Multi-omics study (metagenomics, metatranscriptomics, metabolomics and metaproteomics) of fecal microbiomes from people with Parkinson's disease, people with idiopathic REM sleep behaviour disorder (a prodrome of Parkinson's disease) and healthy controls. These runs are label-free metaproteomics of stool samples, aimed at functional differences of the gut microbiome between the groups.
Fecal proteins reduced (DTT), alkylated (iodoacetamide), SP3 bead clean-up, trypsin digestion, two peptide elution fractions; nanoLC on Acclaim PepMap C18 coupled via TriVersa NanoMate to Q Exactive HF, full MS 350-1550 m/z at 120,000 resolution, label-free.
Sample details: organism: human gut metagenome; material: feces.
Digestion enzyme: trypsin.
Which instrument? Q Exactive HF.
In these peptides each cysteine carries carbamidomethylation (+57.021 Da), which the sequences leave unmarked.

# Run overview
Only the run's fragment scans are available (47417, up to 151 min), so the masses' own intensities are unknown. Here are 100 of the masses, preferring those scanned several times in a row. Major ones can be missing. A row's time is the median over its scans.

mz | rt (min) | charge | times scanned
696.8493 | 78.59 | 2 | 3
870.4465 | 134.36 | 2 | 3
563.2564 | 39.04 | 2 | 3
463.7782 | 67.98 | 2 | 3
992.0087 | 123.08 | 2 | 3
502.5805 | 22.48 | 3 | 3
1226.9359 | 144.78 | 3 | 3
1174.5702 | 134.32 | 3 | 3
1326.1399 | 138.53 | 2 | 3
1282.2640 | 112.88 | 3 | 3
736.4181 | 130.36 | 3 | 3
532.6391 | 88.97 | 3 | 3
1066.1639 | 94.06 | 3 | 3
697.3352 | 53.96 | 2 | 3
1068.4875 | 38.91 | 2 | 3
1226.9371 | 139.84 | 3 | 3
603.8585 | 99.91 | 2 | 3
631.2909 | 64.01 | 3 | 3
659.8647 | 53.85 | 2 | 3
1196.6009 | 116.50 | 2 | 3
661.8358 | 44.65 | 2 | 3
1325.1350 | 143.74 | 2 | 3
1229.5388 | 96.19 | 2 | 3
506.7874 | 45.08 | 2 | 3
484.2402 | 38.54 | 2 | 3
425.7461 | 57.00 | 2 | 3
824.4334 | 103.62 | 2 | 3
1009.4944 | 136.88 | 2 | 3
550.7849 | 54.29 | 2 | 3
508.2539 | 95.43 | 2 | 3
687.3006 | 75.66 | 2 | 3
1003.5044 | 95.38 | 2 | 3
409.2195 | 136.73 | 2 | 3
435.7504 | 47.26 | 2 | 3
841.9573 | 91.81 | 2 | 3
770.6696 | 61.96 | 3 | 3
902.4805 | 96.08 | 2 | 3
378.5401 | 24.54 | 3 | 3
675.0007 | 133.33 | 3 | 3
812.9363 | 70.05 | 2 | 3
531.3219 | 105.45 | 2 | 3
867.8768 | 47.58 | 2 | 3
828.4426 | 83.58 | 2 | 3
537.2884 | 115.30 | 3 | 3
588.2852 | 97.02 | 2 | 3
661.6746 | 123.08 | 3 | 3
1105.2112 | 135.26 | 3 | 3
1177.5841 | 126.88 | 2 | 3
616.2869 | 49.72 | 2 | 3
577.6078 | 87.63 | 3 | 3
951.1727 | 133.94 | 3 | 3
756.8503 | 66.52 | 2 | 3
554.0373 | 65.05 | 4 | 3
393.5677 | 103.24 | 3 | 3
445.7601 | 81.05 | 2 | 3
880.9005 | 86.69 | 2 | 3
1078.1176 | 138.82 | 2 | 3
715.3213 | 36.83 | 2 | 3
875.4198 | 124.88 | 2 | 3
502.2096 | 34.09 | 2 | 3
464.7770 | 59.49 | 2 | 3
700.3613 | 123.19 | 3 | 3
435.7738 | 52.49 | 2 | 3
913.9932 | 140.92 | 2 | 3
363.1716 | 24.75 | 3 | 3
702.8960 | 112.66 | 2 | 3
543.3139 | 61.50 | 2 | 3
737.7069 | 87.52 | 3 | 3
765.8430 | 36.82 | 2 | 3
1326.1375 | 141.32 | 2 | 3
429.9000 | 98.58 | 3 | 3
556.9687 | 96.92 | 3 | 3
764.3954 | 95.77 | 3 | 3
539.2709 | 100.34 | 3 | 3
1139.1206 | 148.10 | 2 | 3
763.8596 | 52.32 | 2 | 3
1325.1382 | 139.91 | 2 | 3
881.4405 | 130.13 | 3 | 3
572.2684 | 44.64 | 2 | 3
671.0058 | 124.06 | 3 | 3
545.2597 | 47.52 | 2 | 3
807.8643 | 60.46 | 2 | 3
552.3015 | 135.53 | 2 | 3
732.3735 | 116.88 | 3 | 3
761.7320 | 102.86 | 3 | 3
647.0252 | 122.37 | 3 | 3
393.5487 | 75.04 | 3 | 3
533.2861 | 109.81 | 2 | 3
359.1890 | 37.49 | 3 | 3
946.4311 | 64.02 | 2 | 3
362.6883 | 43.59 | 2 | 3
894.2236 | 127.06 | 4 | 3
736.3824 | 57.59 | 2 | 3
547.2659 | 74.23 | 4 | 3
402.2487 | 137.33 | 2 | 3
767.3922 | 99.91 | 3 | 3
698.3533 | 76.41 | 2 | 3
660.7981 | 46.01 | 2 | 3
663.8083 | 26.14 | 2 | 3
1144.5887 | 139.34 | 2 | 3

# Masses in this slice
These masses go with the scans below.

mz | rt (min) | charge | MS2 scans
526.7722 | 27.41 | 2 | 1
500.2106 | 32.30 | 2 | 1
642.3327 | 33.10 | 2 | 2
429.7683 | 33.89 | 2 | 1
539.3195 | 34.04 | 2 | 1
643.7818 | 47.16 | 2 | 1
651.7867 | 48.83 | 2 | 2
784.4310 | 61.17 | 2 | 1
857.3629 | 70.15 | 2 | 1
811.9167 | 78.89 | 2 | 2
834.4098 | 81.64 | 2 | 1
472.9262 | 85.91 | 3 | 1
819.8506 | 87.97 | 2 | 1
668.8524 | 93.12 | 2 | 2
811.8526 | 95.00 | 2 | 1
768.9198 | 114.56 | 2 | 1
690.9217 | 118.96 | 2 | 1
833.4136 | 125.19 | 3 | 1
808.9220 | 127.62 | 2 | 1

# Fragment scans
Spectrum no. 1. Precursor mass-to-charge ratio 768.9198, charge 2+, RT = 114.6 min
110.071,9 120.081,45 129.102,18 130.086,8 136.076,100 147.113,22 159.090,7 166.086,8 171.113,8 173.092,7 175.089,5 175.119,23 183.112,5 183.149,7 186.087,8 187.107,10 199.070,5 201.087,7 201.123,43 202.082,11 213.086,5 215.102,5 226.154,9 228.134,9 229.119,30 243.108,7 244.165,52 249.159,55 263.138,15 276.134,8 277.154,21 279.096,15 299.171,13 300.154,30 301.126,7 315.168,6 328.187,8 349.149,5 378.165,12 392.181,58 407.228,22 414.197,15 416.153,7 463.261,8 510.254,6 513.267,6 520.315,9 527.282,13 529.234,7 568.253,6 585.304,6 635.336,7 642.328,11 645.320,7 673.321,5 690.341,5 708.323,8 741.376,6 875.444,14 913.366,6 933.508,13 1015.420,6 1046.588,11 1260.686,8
Top hit: IYDVLNALDLYPK
Confidence: very high, 99%
Other candidates: none close
Fragment matches: 129.10 -> y1-H2O | 130.09 -> y1-NH3 | 136.08 -> imm(Y) | 147.11 -> y1 | 186.09 -> int. NA | 187.11 -> int. DV-CO | 201.12 -> int. LD-CO | 215.10 -> int. DV | 226.15 -> y2-H2O | 228.13 -> int. LN | 229.12 -> int. LD | 244.17 -> y2 | 249.16 -> a2 | 277.15 -> b2 | 279.10 -> int. YD | 299.17 -> int. LNA | 300.15 -> int. ALD | 328.19 -> int. DVL | 378.17 -> int. YDV | 392.18 -> b3 | 407.23 -> y3 | 414.20 -> int. NALD | 520.32 -> y4 | 635.34 -> y5 | 933.51 -> y8 | 1046.59 -> y9 | 1260.69 -> y11

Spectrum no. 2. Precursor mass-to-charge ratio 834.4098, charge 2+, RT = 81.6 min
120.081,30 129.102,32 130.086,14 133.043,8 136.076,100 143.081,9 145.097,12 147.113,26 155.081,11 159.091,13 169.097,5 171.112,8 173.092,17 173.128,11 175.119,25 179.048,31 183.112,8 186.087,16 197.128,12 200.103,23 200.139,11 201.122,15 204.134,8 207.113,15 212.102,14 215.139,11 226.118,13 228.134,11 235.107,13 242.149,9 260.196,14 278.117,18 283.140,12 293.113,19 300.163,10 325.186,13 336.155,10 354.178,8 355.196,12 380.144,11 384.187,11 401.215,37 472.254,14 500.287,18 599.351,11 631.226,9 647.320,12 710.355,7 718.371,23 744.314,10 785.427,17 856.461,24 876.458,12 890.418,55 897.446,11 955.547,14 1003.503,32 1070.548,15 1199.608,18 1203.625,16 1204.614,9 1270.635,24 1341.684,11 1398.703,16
Top hit: TSFESLLGDSANADIK
Confidence: high, 90%
Other candidates: none close
Fragment matches: 120.08 -> imm(F) | 129.10 -> y1-H2O | 130.09 -> y1-NH3 | 147.11 -> y1 | 260.20 -> y2 | 336.16 -> b3 | 718.37 -> y7 | 890.42 -> y9 | 1003.50 -> y10 | 1203.63 -> y12

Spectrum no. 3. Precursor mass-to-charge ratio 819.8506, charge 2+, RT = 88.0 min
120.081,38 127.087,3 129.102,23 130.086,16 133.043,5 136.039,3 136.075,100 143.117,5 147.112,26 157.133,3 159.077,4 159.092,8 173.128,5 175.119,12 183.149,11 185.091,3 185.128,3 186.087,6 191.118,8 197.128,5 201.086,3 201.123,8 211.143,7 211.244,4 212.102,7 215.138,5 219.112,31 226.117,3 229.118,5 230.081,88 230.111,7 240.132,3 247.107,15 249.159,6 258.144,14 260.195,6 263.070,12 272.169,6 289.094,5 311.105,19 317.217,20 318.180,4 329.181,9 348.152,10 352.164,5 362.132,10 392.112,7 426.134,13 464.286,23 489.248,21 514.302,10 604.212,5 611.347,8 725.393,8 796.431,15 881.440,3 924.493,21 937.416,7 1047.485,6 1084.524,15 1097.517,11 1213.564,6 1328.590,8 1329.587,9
Top hit: YM[Oxidation]DECGAANFFGIK
Confidence: very high, 99%
Other candidates: none close
Fragment matches: 120.08 -> imm(F) | 129.10 -> y1-H2O | 130.09 -> y1-NH3 | 133.04 -> imm(C(cam)) | 136.08 -> imm(Y) | 147.11 -> y1 | 186.09 -> int. AN | 247.11 -> b2-CH4SO | 260.20 -> y2 | 263.07 -> int. M[Oxidation]D | 289.09 -> int. CGA | 311.11 -> b2 | 317.22 -> y3 | 318.18 -> int. FGI | 352.16 -> int. FFG | 362.13 -> b3-CH4SO | 392.11 -> int. M[Oxidation]DE | 426.13 -> b3 | 464.29 -> y4 | 611.35 -> y5 | 725.39 -> y6 | 796.43 -> y7 | 924.49 -> y9 | 1084.52 -> y10 | 1213.56 -> y11 | 1328.59 -> y12 | 1329.59 -> y12 iso1

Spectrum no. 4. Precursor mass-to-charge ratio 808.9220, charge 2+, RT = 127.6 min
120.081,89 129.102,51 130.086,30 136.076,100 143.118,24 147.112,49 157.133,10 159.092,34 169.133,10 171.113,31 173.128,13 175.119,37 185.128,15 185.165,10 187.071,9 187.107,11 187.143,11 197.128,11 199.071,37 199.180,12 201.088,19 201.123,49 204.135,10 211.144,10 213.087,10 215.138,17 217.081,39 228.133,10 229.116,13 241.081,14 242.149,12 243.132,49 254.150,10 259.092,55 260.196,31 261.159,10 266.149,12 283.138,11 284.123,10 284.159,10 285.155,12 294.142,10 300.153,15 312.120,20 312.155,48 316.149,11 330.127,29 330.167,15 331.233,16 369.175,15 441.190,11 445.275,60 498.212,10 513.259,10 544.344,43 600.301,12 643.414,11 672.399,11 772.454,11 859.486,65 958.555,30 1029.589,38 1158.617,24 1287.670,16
Top hit: ESIEEAVSEVVNALK
Confidence: very high, 99%
Other candidates: none close
Fragment matches: 129.10 -> y1-H2O | 130.09 -> y1-NH3 | 147.11 -> y1 | 199.07 -> b2-H2O | 217.08 -> b2 | 260.20 -> y2 | 285.16 -> int. VNA | 300.15 -> int. EAV | 312.12 -> int. EEA-H2O | 312.16 -> b3-H2O | 316.15 -> int. VSE | 330.13 -> int. EEA | 330.17 -> b3 | 331.23 -> y3 | 445.28 -> y4 | 544.34 -> y5 | 643.41 -> y6 | 772.45 -> y7 | 859.49 -> y8 | 958.56 -> y9 | 1029.59 -> y10 | 1287.67 -> y12

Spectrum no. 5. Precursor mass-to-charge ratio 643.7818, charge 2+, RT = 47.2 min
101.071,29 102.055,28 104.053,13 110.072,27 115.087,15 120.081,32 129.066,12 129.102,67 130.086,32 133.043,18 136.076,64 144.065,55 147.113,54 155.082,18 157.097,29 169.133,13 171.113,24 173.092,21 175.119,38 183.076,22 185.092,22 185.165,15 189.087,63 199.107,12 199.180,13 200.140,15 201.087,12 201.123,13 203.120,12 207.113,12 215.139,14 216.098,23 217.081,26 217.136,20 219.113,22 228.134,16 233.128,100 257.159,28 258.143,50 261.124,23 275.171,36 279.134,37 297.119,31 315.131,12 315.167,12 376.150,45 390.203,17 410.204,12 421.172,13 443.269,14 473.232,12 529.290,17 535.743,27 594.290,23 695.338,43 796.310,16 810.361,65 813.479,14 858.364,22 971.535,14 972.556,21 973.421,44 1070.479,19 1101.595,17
Top hit: DTPYDTGFDQK
Confidence: very high, 99%
Other candidates: none close
Fragment matches: 101.07 -> imm(Q) | 120.08 -> imm(F) | 129.10 -> y1-H2O | 130.09 -> y1-NH3 | 136.08 -> imm(Y) | 147.11 -> y1 | 189.09 -> a2 | 217.08 -> b2 | 257.16 -> y2-H2O | 258.14 -> y2-NH3 | 275.17 -> y2 | 376.15 -> int. PYD | 390.20 -> y3 | 421.17 -> int. DTGF | 535.74 -> y9²⁺ | 594.29 -> y5 | 695.34 -> y6 | 810.36 -> y7 | 973.42 -> y8 | 1070.48 -> y9

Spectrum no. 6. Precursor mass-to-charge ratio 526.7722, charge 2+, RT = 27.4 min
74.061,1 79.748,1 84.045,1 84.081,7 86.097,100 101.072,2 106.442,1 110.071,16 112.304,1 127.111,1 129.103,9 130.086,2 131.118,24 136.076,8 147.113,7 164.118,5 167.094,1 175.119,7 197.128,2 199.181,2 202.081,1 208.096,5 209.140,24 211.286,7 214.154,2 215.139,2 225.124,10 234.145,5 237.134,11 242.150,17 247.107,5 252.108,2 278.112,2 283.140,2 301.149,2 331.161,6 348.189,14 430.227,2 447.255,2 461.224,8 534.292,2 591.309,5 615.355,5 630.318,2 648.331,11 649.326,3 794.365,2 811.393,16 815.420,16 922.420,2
Top hit: IQYGGSVNSK
Confidence: very high, 99%
Other candidates: none close
Fragment matches: 84.05 -> imm(Q-NH3) | 84.08 -> imm(K-NH3) | 86.10 -> imm(L/I) | 101.07 -> imm(Q) | 129.10 -> y1-H2O | 130.09 -> y1-NH3 | 136.08 -> imm(Y) | 147.11 -> y1 | 202.08 -> int. NS | 214.15 -> a2 | 225.12 -> b2-NH3 | 234.15 -> y2 | 242.15 -> b2 | 278.11 -> int. YGG | 283.14 -> int. SVN-H2O | 301.15 -> int. SVN | 331.16 -> y3-NH3 | 348.19 -> y3 | 430.23 -> y4-NH3 | 447.26 -> y4 | 461.22 -> y9-H2O²⁺ | 534.29 -> y5 | 591.31 -> y6 | 630.32 -> y7-H2O | 648.33 -> y7 | 794.37 -> y8-NH3 | 811.39 -> y8 | 922.42 -> y9-NH3

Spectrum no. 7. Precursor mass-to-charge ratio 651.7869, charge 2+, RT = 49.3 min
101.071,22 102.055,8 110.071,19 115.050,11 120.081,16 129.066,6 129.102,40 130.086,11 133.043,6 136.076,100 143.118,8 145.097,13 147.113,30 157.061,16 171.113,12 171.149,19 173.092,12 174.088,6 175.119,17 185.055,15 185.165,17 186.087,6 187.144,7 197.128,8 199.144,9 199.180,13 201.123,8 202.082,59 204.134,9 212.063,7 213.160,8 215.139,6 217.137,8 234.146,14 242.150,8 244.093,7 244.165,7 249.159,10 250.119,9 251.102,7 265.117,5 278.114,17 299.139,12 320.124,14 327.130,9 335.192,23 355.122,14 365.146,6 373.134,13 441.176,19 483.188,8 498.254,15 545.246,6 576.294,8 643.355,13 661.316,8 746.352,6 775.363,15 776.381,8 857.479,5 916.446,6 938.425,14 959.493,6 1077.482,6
Top hit: SNYYNYYTSK
Confidence: very high, 99%
Other candidates: none close
Fragment matches: 129.10 -> y1-H2O | 130.09 -> y1-NH3 | 136.08 -> imm(Y) | 147.11 -> y1 | 174.09 -> a2 | 185.06 -> b2-NH3 | 202.08 -> b2 | 234.15 -> y2 | 335.19 -> y3 | 365.15 -> b3 | 441.18 -> int. NYY | 498.25 -> y4 | 661.32 -> y5 | 775.36 -> y6 | 938.43 -> y7

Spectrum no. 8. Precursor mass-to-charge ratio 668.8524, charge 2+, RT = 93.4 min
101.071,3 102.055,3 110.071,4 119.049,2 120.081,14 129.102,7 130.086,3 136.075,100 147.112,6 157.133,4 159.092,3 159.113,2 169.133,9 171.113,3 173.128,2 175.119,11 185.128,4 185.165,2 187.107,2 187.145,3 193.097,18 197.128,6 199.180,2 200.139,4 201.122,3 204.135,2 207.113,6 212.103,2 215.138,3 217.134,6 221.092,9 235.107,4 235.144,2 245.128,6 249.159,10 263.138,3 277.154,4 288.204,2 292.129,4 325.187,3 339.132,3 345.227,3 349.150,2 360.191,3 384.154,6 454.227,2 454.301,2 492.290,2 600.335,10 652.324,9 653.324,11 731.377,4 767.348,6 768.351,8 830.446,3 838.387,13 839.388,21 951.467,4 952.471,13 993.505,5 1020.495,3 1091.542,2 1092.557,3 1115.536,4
Top hit: FPVYVMPNLEK
Confidence: very high, 99%
Other candidates: none close
Fragment matches: 102.06 -> imm(E) | 120.08 -> imm(F) | 129.10 -> y1-H2O | 130.09 -> y1-NH3 | 136.08 -> imm(Y) | 147.11 -> y1 | 217.13 -> a2 | 245.13 -> b2 | 325.19 -> int. PNL | 360.19 -> int. PVY | 454.23 -> int. PNLE | 600.34 -> y5 | 731.38 -> y6 | 830.45 -> y7 | 993.51 -> y8

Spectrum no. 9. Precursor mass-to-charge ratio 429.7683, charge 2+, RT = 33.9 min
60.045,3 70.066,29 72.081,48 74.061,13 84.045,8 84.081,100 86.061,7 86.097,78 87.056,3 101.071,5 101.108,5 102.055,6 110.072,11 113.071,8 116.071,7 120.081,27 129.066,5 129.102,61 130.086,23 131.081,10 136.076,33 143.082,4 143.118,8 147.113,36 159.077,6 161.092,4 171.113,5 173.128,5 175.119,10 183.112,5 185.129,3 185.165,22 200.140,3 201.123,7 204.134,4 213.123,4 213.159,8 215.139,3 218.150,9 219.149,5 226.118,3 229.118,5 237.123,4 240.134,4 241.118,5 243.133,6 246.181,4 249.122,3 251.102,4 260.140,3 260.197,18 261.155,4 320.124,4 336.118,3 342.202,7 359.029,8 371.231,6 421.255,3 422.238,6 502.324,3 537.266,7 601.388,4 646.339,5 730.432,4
Top hit: KEVIELK
Confidence: very high, 98%
Other candidates: none close
Fragment matches: 72.08 -> imm(V) | 84.05 -> imm(E-H2O) | 84.08 -> imm(K-NH3) | 86.10 -> imm(L/I) | 101.11 -> a1 | 102.06 -> imm(E) | 129.10 -> y1-H2O | 130.09 -> y1-NH3 | 147.11 -> y1 | 240.13 -> b2-H2O | 241.12 -> b2-NH3 | 260.20 -> y2 | 342.20 -> int. EVI | 371.23 -> y3-H2O | 421.26 -> parent-NH3²⁺ | 502.32 -> y4 | 601.39 -> y5 | 730.43 -> y6

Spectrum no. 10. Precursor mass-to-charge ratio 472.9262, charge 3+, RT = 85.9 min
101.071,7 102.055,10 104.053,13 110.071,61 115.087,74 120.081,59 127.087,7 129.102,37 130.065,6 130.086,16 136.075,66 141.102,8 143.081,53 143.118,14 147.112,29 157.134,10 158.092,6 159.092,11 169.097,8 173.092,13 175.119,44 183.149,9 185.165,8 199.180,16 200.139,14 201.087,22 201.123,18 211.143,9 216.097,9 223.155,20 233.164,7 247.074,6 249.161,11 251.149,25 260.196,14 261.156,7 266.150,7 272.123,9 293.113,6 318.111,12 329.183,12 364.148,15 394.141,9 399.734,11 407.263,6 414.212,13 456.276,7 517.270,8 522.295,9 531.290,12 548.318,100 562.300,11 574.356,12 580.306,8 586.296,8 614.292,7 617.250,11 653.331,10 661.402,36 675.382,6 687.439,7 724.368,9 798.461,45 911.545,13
Top hit: YHGAGMIISQLVK
Confidence: moderate, 75%
Other candidates: none close
Fragment matches: 101.07 -> imm(Q) | 104.05 -> imm(M) | 110.07 -> imm(H) | 129.10 -> y1-H2O | 130.09 -> y1-NH3 | 136.08 -> imm(Y) | 147.11 -> y1 | 574.36 -> y5 | 586.30 -> b11²⁺ | 617.25 -> b6 | 687.44 -> y6

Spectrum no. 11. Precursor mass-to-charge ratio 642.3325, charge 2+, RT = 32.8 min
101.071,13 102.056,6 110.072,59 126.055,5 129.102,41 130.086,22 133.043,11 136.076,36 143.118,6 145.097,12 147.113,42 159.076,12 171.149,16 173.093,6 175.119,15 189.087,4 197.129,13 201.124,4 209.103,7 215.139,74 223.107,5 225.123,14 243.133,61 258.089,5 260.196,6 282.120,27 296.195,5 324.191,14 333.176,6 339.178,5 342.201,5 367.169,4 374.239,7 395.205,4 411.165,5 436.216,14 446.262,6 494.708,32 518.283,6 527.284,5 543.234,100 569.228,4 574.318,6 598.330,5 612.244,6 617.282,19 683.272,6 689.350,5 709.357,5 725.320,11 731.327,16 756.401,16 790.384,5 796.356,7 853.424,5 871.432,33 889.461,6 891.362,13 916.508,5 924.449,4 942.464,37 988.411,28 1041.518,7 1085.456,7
Top hit: ELVAN[Deamidated]GTSHNIK
Confidence: very high, 99%
Other candidates: none close
Fragment matches: 102.06 -> a1 | 110.07 -> imm(H) | 129.10 -> y1-H2O | 130.09 -> y1-NH3 | 147.11 -> y1 | 159.08 -> int. GT | 189.09 -> int. TS | 215.14 -> a2 | 225.12 -> b2-H2O | 243.13 -> b2 | 260.20 -> y2 | 324.19 -> b3-H2O | 342.20 -> b3 | 374.24 -> y3 | 436.22 -> y8²⁺ | 598.33 -> y5 | 756.40 -> y7 | 871.43 -> y8 | 924.45 -> y9-H2O | 942.46 -> y9

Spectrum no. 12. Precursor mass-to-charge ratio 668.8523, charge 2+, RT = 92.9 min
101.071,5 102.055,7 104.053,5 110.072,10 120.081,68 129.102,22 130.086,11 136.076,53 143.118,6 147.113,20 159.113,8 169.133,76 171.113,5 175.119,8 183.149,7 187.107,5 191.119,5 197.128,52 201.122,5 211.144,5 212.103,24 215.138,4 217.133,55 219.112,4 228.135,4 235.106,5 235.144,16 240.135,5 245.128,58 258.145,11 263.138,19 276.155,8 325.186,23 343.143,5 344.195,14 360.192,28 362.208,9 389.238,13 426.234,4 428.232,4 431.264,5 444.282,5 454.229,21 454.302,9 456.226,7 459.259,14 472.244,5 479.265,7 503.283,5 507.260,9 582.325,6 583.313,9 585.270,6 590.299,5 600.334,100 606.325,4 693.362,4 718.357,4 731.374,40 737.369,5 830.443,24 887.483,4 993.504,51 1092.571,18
The same precursor as scan 8. Shared peaks include that scan's b2, y1, y5, y6, y7 and y8.
Top hit: FPVYVMPNLEK
Confidence: very high, 99%
Other candidates: none close
Fragment matches: 102.06 -> imm(E) | 104.05 -> imm(M) | 120.08 -> imm(F) | 129.10 -> y1-H2O | 130.09 -> y1-NH3 | 136.08 -> imm(Y) | 147.11 -> y1 | 169.13 -> int. PV-CO | 197.13 -> int. PV | 212.10 -> int. PN | 217.13 -> a2 | 228.14 -> int. NL | 235.14 -> int. VY-CO | 245.13 -> b2 | 258.15 -> y2-H2O | 263.14 -> int. VY | 276.16 -> y2 | 325.19 -> int. PNL | 343.14 -> int. MPN | 344.20 -> b3 | 360.19 -> int. PVY | 362.21 -> int. VYV | 389.24 -> y3 | 454.23 -> int. PNLE | 456.23 -> int. MPNL | 459.26 -> int. PVYV | 479.27 -> a4 | 503.28 -> y4 | 507.26 -> b4 | 582.33 -> y5-H2O | 583.31 -> y5-NH3 | 590.30 -> int. PVYVM | 600.33 -> y5 | 606.33 -> b5 | 731.37 -> y6 | 737.37 -> b6 | 830.44 -> y7 | 993.50 -> y8 | 1092.57 -> y9

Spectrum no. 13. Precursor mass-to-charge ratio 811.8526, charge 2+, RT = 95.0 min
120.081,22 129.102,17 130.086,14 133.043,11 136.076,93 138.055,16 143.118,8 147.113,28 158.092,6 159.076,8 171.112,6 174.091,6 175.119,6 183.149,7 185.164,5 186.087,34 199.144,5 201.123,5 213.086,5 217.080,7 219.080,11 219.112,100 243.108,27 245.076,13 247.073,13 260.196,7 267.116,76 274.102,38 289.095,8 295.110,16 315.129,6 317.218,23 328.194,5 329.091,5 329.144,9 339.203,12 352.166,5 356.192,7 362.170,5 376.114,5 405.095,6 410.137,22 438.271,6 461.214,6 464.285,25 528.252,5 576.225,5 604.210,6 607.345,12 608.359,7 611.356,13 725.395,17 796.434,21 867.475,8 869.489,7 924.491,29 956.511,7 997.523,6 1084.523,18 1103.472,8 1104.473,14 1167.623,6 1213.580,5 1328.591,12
Against scan 3, the neutral mass is about 16.00 Da lighter. Recurring here: scan 3's y3, y4, y5, y6, y7, y9, y10 and y12. Shifted by that mass: that scan's b2 to 295.11, b3 to 410.14.
Top hit: YMDECGAANFFGIK
Confidence: very high, 99%
Other candidates: none close
Fragment matches: 120.08 -> imm(F) | 129.10 -> y1-H2O | 130.09 -> y1-NH3 | 133.04 -> imm(C(cam)) | 136.08 -> imm(Y) | 143.12 -> int. GI-CO | 147.11 -> y1 | 158.09 -> int. AN-CO | 171.11 -> int. GI | 186.09 -> int. AN | 217.08 -> int. DE-CO | 219.08 -> int. MD-CO | 245.08 -> int. DE | 247.07 -> int. MD | 260.20 -> y2 | 267.12 -> a2 | 289.10 -> int. CGA | 295.11 -> b2 | 317.22 -> y3 | 352.17 -> int. FFG | 376.11 -> int. MDE | 410.14 -> b3 | 464.29 -> y4 | 611.36 -> y5 | 725.40 -> y6 | 796.43 -> y7 | 867.48 -> y8 | 924.49 -> y9 | 1084.52 -> y10 | 1328.59 -> y12

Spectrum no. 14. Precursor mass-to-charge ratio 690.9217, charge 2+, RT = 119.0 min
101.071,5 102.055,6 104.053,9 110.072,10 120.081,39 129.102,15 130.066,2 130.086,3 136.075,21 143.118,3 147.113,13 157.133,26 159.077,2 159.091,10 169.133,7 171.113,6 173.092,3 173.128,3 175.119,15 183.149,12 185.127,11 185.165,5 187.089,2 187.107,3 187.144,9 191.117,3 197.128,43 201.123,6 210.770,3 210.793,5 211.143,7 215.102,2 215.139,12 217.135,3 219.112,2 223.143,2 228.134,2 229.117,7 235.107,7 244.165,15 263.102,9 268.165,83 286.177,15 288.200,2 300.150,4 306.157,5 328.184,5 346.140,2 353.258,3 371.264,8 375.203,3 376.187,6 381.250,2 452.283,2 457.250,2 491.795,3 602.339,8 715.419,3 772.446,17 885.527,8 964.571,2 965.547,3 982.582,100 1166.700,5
Top hit: LTAIPLGIAGWLR
Confidence: very high, 99%
Other candidates: none close
Fragment matches: 143.12 -> int. LG-CO | 157.13 -> int. AI-CO | 159.09 -> imm(W) | 171.11 -> int. LG | 173.09 -> int. TA | 175.12 -> y1 | 183.15 -> int. IP-CO | 185.13 -> int. AI | 187.14 -> a2 | 197.13 -> b2-H2O | 211.14 -> int. IP | 215.14 -> b2 | 268.17 -> b3-H2O | 286.18 -> b3 | 288.20 -> y2 | 381.25 -> b4-H2O | 452.28 -> int. PLGIA | 457.25 -> y3-NH3 | 491.80 -> y9²⁺ | 602.34 -> y5 | 715.42 -> y6 | 772.45 -> y7 | 885.53 -> y8 | 965.55 -> y9-NH3 | 982.58 -> y9 | 1166.70 -> y11

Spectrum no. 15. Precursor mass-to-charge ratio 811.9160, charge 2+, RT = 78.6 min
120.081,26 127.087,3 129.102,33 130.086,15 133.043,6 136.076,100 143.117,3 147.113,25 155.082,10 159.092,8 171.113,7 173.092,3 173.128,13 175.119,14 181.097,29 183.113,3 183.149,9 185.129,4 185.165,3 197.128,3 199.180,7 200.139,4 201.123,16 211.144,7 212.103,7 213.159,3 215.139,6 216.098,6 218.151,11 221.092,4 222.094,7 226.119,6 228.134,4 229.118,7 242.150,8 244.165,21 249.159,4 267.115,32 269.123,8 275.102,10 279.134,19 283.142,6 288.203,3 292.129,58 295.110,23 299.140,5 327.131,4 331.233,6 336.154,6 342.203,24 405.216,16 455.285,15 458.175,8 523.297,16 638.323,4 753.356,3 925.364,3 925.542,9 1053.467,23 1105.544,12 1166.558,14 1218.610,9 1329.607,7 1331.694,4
Top hit: YQLINSD[Methyl]SEEVLAK
Confidence: very low, 15%
Other candidates: YQLINSDSEE[Methyl]VLAK (very low, 10%); YQLINSDSE[Methyl]EVLAK (very low, 10%)
Positional isomers that this scan does not fully resolve.
Fragment matches (best match): 129.10 -> y1-H2O | 130.09 -> y1-NH3 | 136.08 -> imm(Y) | 147.11 -> y1 | 200.14 -> y2-H2O | 201.12 -> y2-NH3 | 218.15 -> y2 | 275.10 -> b2-NH3 | 292.13 -> b2 | 331.23 -> y3 | 342.20 -> int. EVL | 405.22 -> b3 | 1105.54 -> y10 | 1218.61 -> y11 | 1331.69 -> y12

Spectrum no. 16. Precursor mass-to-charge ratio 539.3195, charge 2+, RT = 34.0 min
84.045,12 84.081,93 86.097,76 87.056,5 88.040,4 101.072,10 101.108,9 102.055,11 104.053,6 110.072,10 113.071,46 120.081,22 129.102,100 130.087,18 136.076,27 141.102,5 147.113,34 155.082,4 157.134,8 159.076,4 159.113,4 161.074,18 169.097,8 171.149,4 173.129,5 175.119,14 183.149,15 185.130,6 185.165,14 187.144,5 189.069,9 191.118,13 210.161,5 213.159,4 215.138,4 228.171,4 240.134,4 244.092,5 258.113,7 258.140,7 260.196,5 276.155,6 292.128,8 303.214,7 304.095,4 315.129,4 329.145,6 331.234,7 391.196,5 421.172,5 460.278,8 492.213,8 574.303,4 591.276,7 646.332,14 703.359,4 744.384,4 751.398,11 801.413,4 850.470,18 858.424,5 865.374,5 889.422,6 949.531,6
Top hit: KVVYQEAIK
Confidence: very high, 99%
Other candidates: none close
Fragment matches: 84.05 -> imm(E-H2O) | 84.08 -> imm(K-NH3) | 86.10 -> imm(L/I) | 101.07 -> imm(Q) | 101.11 -> a1 | 102.06 -> imm(E) | 129.10 -> y1-H2O | 130.09 -> y1-NH3 | 136.08 -> imm(Y) | 147.11 -> y1 | 210.16 -> b2-H2O | 228.17 -> b2 | 260.20 -> y2 | 329.15 -> int. QEA | 331.23 -> y3 | 391.20 -> int. VYQ | 421.17 -> int. YQE | 460.28 -> y4 | 492.21 -> int. YQEA | 751.40 -> y6 | 801.41 -> b7-NH3 | 850.47 -> y7 | 949.53 -> y8

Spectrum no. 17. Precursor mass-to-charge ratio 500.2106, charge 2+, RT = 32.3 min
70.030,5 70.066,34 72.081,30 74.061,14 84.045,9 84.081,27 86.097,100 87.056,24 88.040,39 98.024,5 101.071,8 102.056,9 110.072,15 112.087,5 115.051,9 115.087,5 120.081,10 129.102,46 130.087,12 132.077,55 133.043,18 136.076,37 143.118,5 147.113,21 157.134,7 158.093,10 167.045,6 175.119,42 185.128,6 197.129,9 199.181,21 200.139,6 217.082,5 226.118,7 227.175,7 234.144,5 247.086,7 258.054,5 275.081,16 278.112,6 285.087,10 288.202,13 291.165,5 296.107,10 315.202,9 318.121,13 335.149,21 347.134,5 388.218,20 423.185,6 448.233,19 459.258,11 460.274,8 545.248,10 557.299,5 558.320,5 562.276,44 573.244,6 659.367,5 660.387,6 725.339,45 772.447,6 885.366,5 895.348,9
Top hit: GGYCNCIR
Confidence: high, 90%
Other candidates: none close
Fragment matches: 86.10 -> imm(L/I) | 87.06 -> a2 | 112.09 -> imm(R-NH3) | 115.05 -> b2 | 133.04 -> imm(C(cam)) | 136.08 -> imm(Y) | 158.09 -> y1-NH3 | 175.12 -> y1 | 278.11 -> b3 | 288.20 -> y2 | 448.23 -> y3 | 545.25 -> y4-NH3 | 562.28 -> y4 | 885.37 -> y6

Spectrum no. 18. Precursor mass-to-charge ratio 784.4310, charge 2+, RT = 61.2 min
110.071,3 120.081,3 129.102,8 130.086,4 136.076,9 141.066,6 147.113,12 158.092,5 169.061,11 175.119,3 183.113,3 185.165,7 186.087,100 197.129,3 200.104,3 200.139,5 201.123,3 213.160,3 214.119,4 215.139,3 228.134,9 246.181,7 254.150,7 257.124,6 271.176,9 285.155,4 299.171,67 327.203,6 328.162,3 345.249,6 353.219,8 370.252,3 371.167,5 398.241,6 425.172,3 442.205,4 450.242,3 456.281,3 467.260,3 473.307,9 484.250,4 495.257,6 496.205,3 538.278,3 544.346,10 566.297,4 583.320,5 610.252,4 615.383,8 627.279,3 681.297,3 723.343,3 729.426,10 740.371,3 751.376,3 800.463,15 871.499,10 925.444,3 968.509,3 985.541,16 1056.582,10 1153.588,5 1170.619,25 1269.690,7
Top hit: ANLVNANAANAAQVVK
Confidence: very high, 99%
Other candidates: none close
Fragment matches: 129.10 -> y1-H2O | 130.09 -> y1-NH3 | 147.11 -> y1 | 158.09 -> a2 | 169.06 -> b2-NH3 | 185.17 -> int. LV-CO | 186.09 -> b2 | 200.10 -> int. AQ | 200.14 -> int. NL-CO | 213.16 -> int. LV | 214.12 -> int. VN | 228.13 -> int. NL | 246.18 -> y2 | 257.12 -> int. ANA | 271.18 -> a3 | 285.16 -> int. VNA | 299.17 -> b3 | 327.20 -> int. NLV | 328.16 -> int. ANAA | 345.25 -> y3 | 371.17 -> int. NANA | 398.24 -> b4 | 456.28 -> y4-NH3 | 473.31 -> y4 | 495.26 -> b5-NH3 | 544.35 -> y5 | 566.30 -> b6-NH3 | 583.32 -> b6 | 615.38 -> y6 | 729.43 -> y7 | 751.38 -> b8-NH3 | 800.46 -> y8 | 871.50 -> y9 | 968.51 -> y10-NH3 | 985.54 -> y10 | 1056.58 -> y11 | 1153.59 -> y12-NH3 | 1170.62 -> y12 | 1269.69 -> y13

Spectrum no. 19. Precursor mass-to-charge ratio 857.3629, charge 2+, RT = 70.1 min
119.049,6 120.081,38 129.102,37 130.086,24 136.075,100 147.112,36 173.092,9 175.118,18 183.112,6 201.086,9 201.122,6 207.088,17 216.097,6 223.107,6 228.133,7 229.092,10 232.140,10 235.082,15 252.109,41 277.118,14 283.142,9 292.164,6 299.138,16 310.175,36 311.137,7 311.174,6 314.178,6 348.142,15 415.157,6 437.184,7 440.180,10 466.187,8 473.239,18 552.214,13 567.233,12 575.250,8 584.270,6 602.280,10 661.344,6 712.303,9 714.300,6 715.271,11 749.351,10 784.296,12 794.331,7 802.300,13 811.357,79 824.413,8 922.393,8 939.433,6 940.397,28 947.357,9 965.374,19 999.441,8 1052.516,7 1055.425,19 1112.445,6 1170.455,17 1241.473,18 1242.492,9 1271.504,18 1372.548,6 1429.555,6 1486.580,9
Top hit: HNNADYSYFEYYK
Confidence: very high, 99%
Other candidates: none close
Fragment matches: 120.08 -> imm(F) | 129.10 -> y1-H2O | 130.09 -> y1-NH3 | 136.08 -> imm(Y) | 147.11 -> y1 | 229.09 -> int. NN | 235.08 -> b2-NH3 | 252.11 -> b2 | 277.12 -> int. FE | 283.14 -> int. YF-CO | 292.16 -> y2-H2O | 310.18 -> y2 | 311.14 -> int. YF | 348.14 -> b3-H2O | 415.16 -> int. NNAD | 437.18 -> b4 | 440.18 -> int. YFE | 473.24 -> y3 | 552.21 -> b5 | 584.27 -> y4-H2O | 602.28 -> y4 | 715.27 -> b6 | 749.35 -> y5 | 784.30 -> b12²⁺ | 802.30 -> b7 | 947.36 -> b8-H2O | 965.37 -> b8 | 999.44 -> y7 | 1112.45 -> b9 | 1241.47 -> b10

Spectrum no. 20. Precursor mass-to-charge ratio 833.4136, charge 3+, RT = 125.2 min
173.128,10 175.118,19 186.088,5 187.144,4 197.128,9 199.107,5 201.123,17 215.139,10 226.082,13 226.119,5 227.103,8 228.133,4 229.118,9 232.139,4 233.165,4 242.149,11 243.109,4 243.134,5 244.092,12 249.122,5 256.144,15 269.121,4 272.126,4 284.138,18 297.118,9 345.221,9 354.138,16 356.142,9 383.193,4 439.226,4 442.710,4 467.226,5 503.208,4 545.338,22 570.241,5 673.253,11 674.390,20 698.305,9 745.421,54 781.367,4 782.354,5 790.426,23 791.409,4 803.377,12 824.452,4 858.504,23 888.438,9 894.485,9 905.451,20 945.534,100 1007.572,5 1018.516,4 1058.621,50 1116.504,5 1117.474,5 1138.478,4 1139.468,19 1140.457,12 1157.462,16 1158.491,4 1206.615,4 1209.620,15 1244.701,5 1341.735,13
Top hit: ENAGIFCHNNPWISIAETVIGR
Confidence: high, 85%
Other candidates: ENAGIFCHNNPWISIAETVLGR (very low, 15%)
I/L variants: identical fragment masses.
Fragment matches (best match): 173.13 -> int. IS-CO | 175.12 -> y1 | 186.09 -> int. NA | 201.12 -> int. IS | 226.08 -> b2-H2O | 232.14 -> y2 | 242.15 -> int. AGI | 243.11 -> int. NAG | 244.09 -> b2 | 256.14 -> int. PW-CO | 284.14 -> int. PW | 297.12 -> b3-H2O | 345.22 -> y3 | 354.14 -> b4-H2O | 467.23 -> b5-H2O | 545.34 -> y5 | 570.24 -> b10-H2O²⁺ | 674.39 -> y6 | 745.42 -> y7 | 858.50 -> y8 | 945.53 -> y9 | 1058.62 -> y10 | 1139.47 -> b10-H2O | 1140.46 -> b10-NH3 | 1157.46 -> b10 | 1244.70 -> y11 | 1341.74 -> y12

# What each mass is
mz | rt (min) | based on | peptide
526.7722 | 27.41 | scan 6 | IQYGGSVNSK
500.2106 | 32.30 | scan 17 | GGYCNCIR
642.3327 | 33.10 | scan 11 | ELVAN[Deamidated]GTSHNIK
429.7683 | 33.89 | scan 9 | KEVIELK
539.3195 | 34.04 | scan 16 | KVVYQEAIK
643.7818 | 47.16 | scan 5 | DTPYDTGFDQK
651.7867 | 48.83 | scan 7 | SNYYNYYTSK
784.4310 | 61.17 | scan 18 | ANLVNANAANAAQVVK
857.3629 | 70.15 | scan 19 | HNNADYSYFEYYK
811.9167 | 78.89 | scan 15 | YQLINSD[Methyl]SEEVLAK (only a guess)
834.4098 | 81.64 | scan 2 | TSFESLLGDSANADIK
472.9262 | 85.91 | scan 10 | YHGAGMIISQLVK (uncertain)
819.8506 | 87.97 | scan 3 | YM[Oxidation]DECGAANFFGIK
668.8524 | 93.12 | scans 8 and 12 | FPVYVMPNLEK
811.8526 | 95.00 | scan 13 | YMDECGAANFFGIK
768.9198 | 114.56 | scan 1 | IYDVLNALDLYPK
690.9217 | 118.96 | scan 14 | LTAIPLGIAGWLR
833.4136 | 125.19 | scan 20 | ENAGIFCHNNPWISIAETVIGR
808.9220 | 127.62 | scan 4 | ESIEEAVSEVVNALK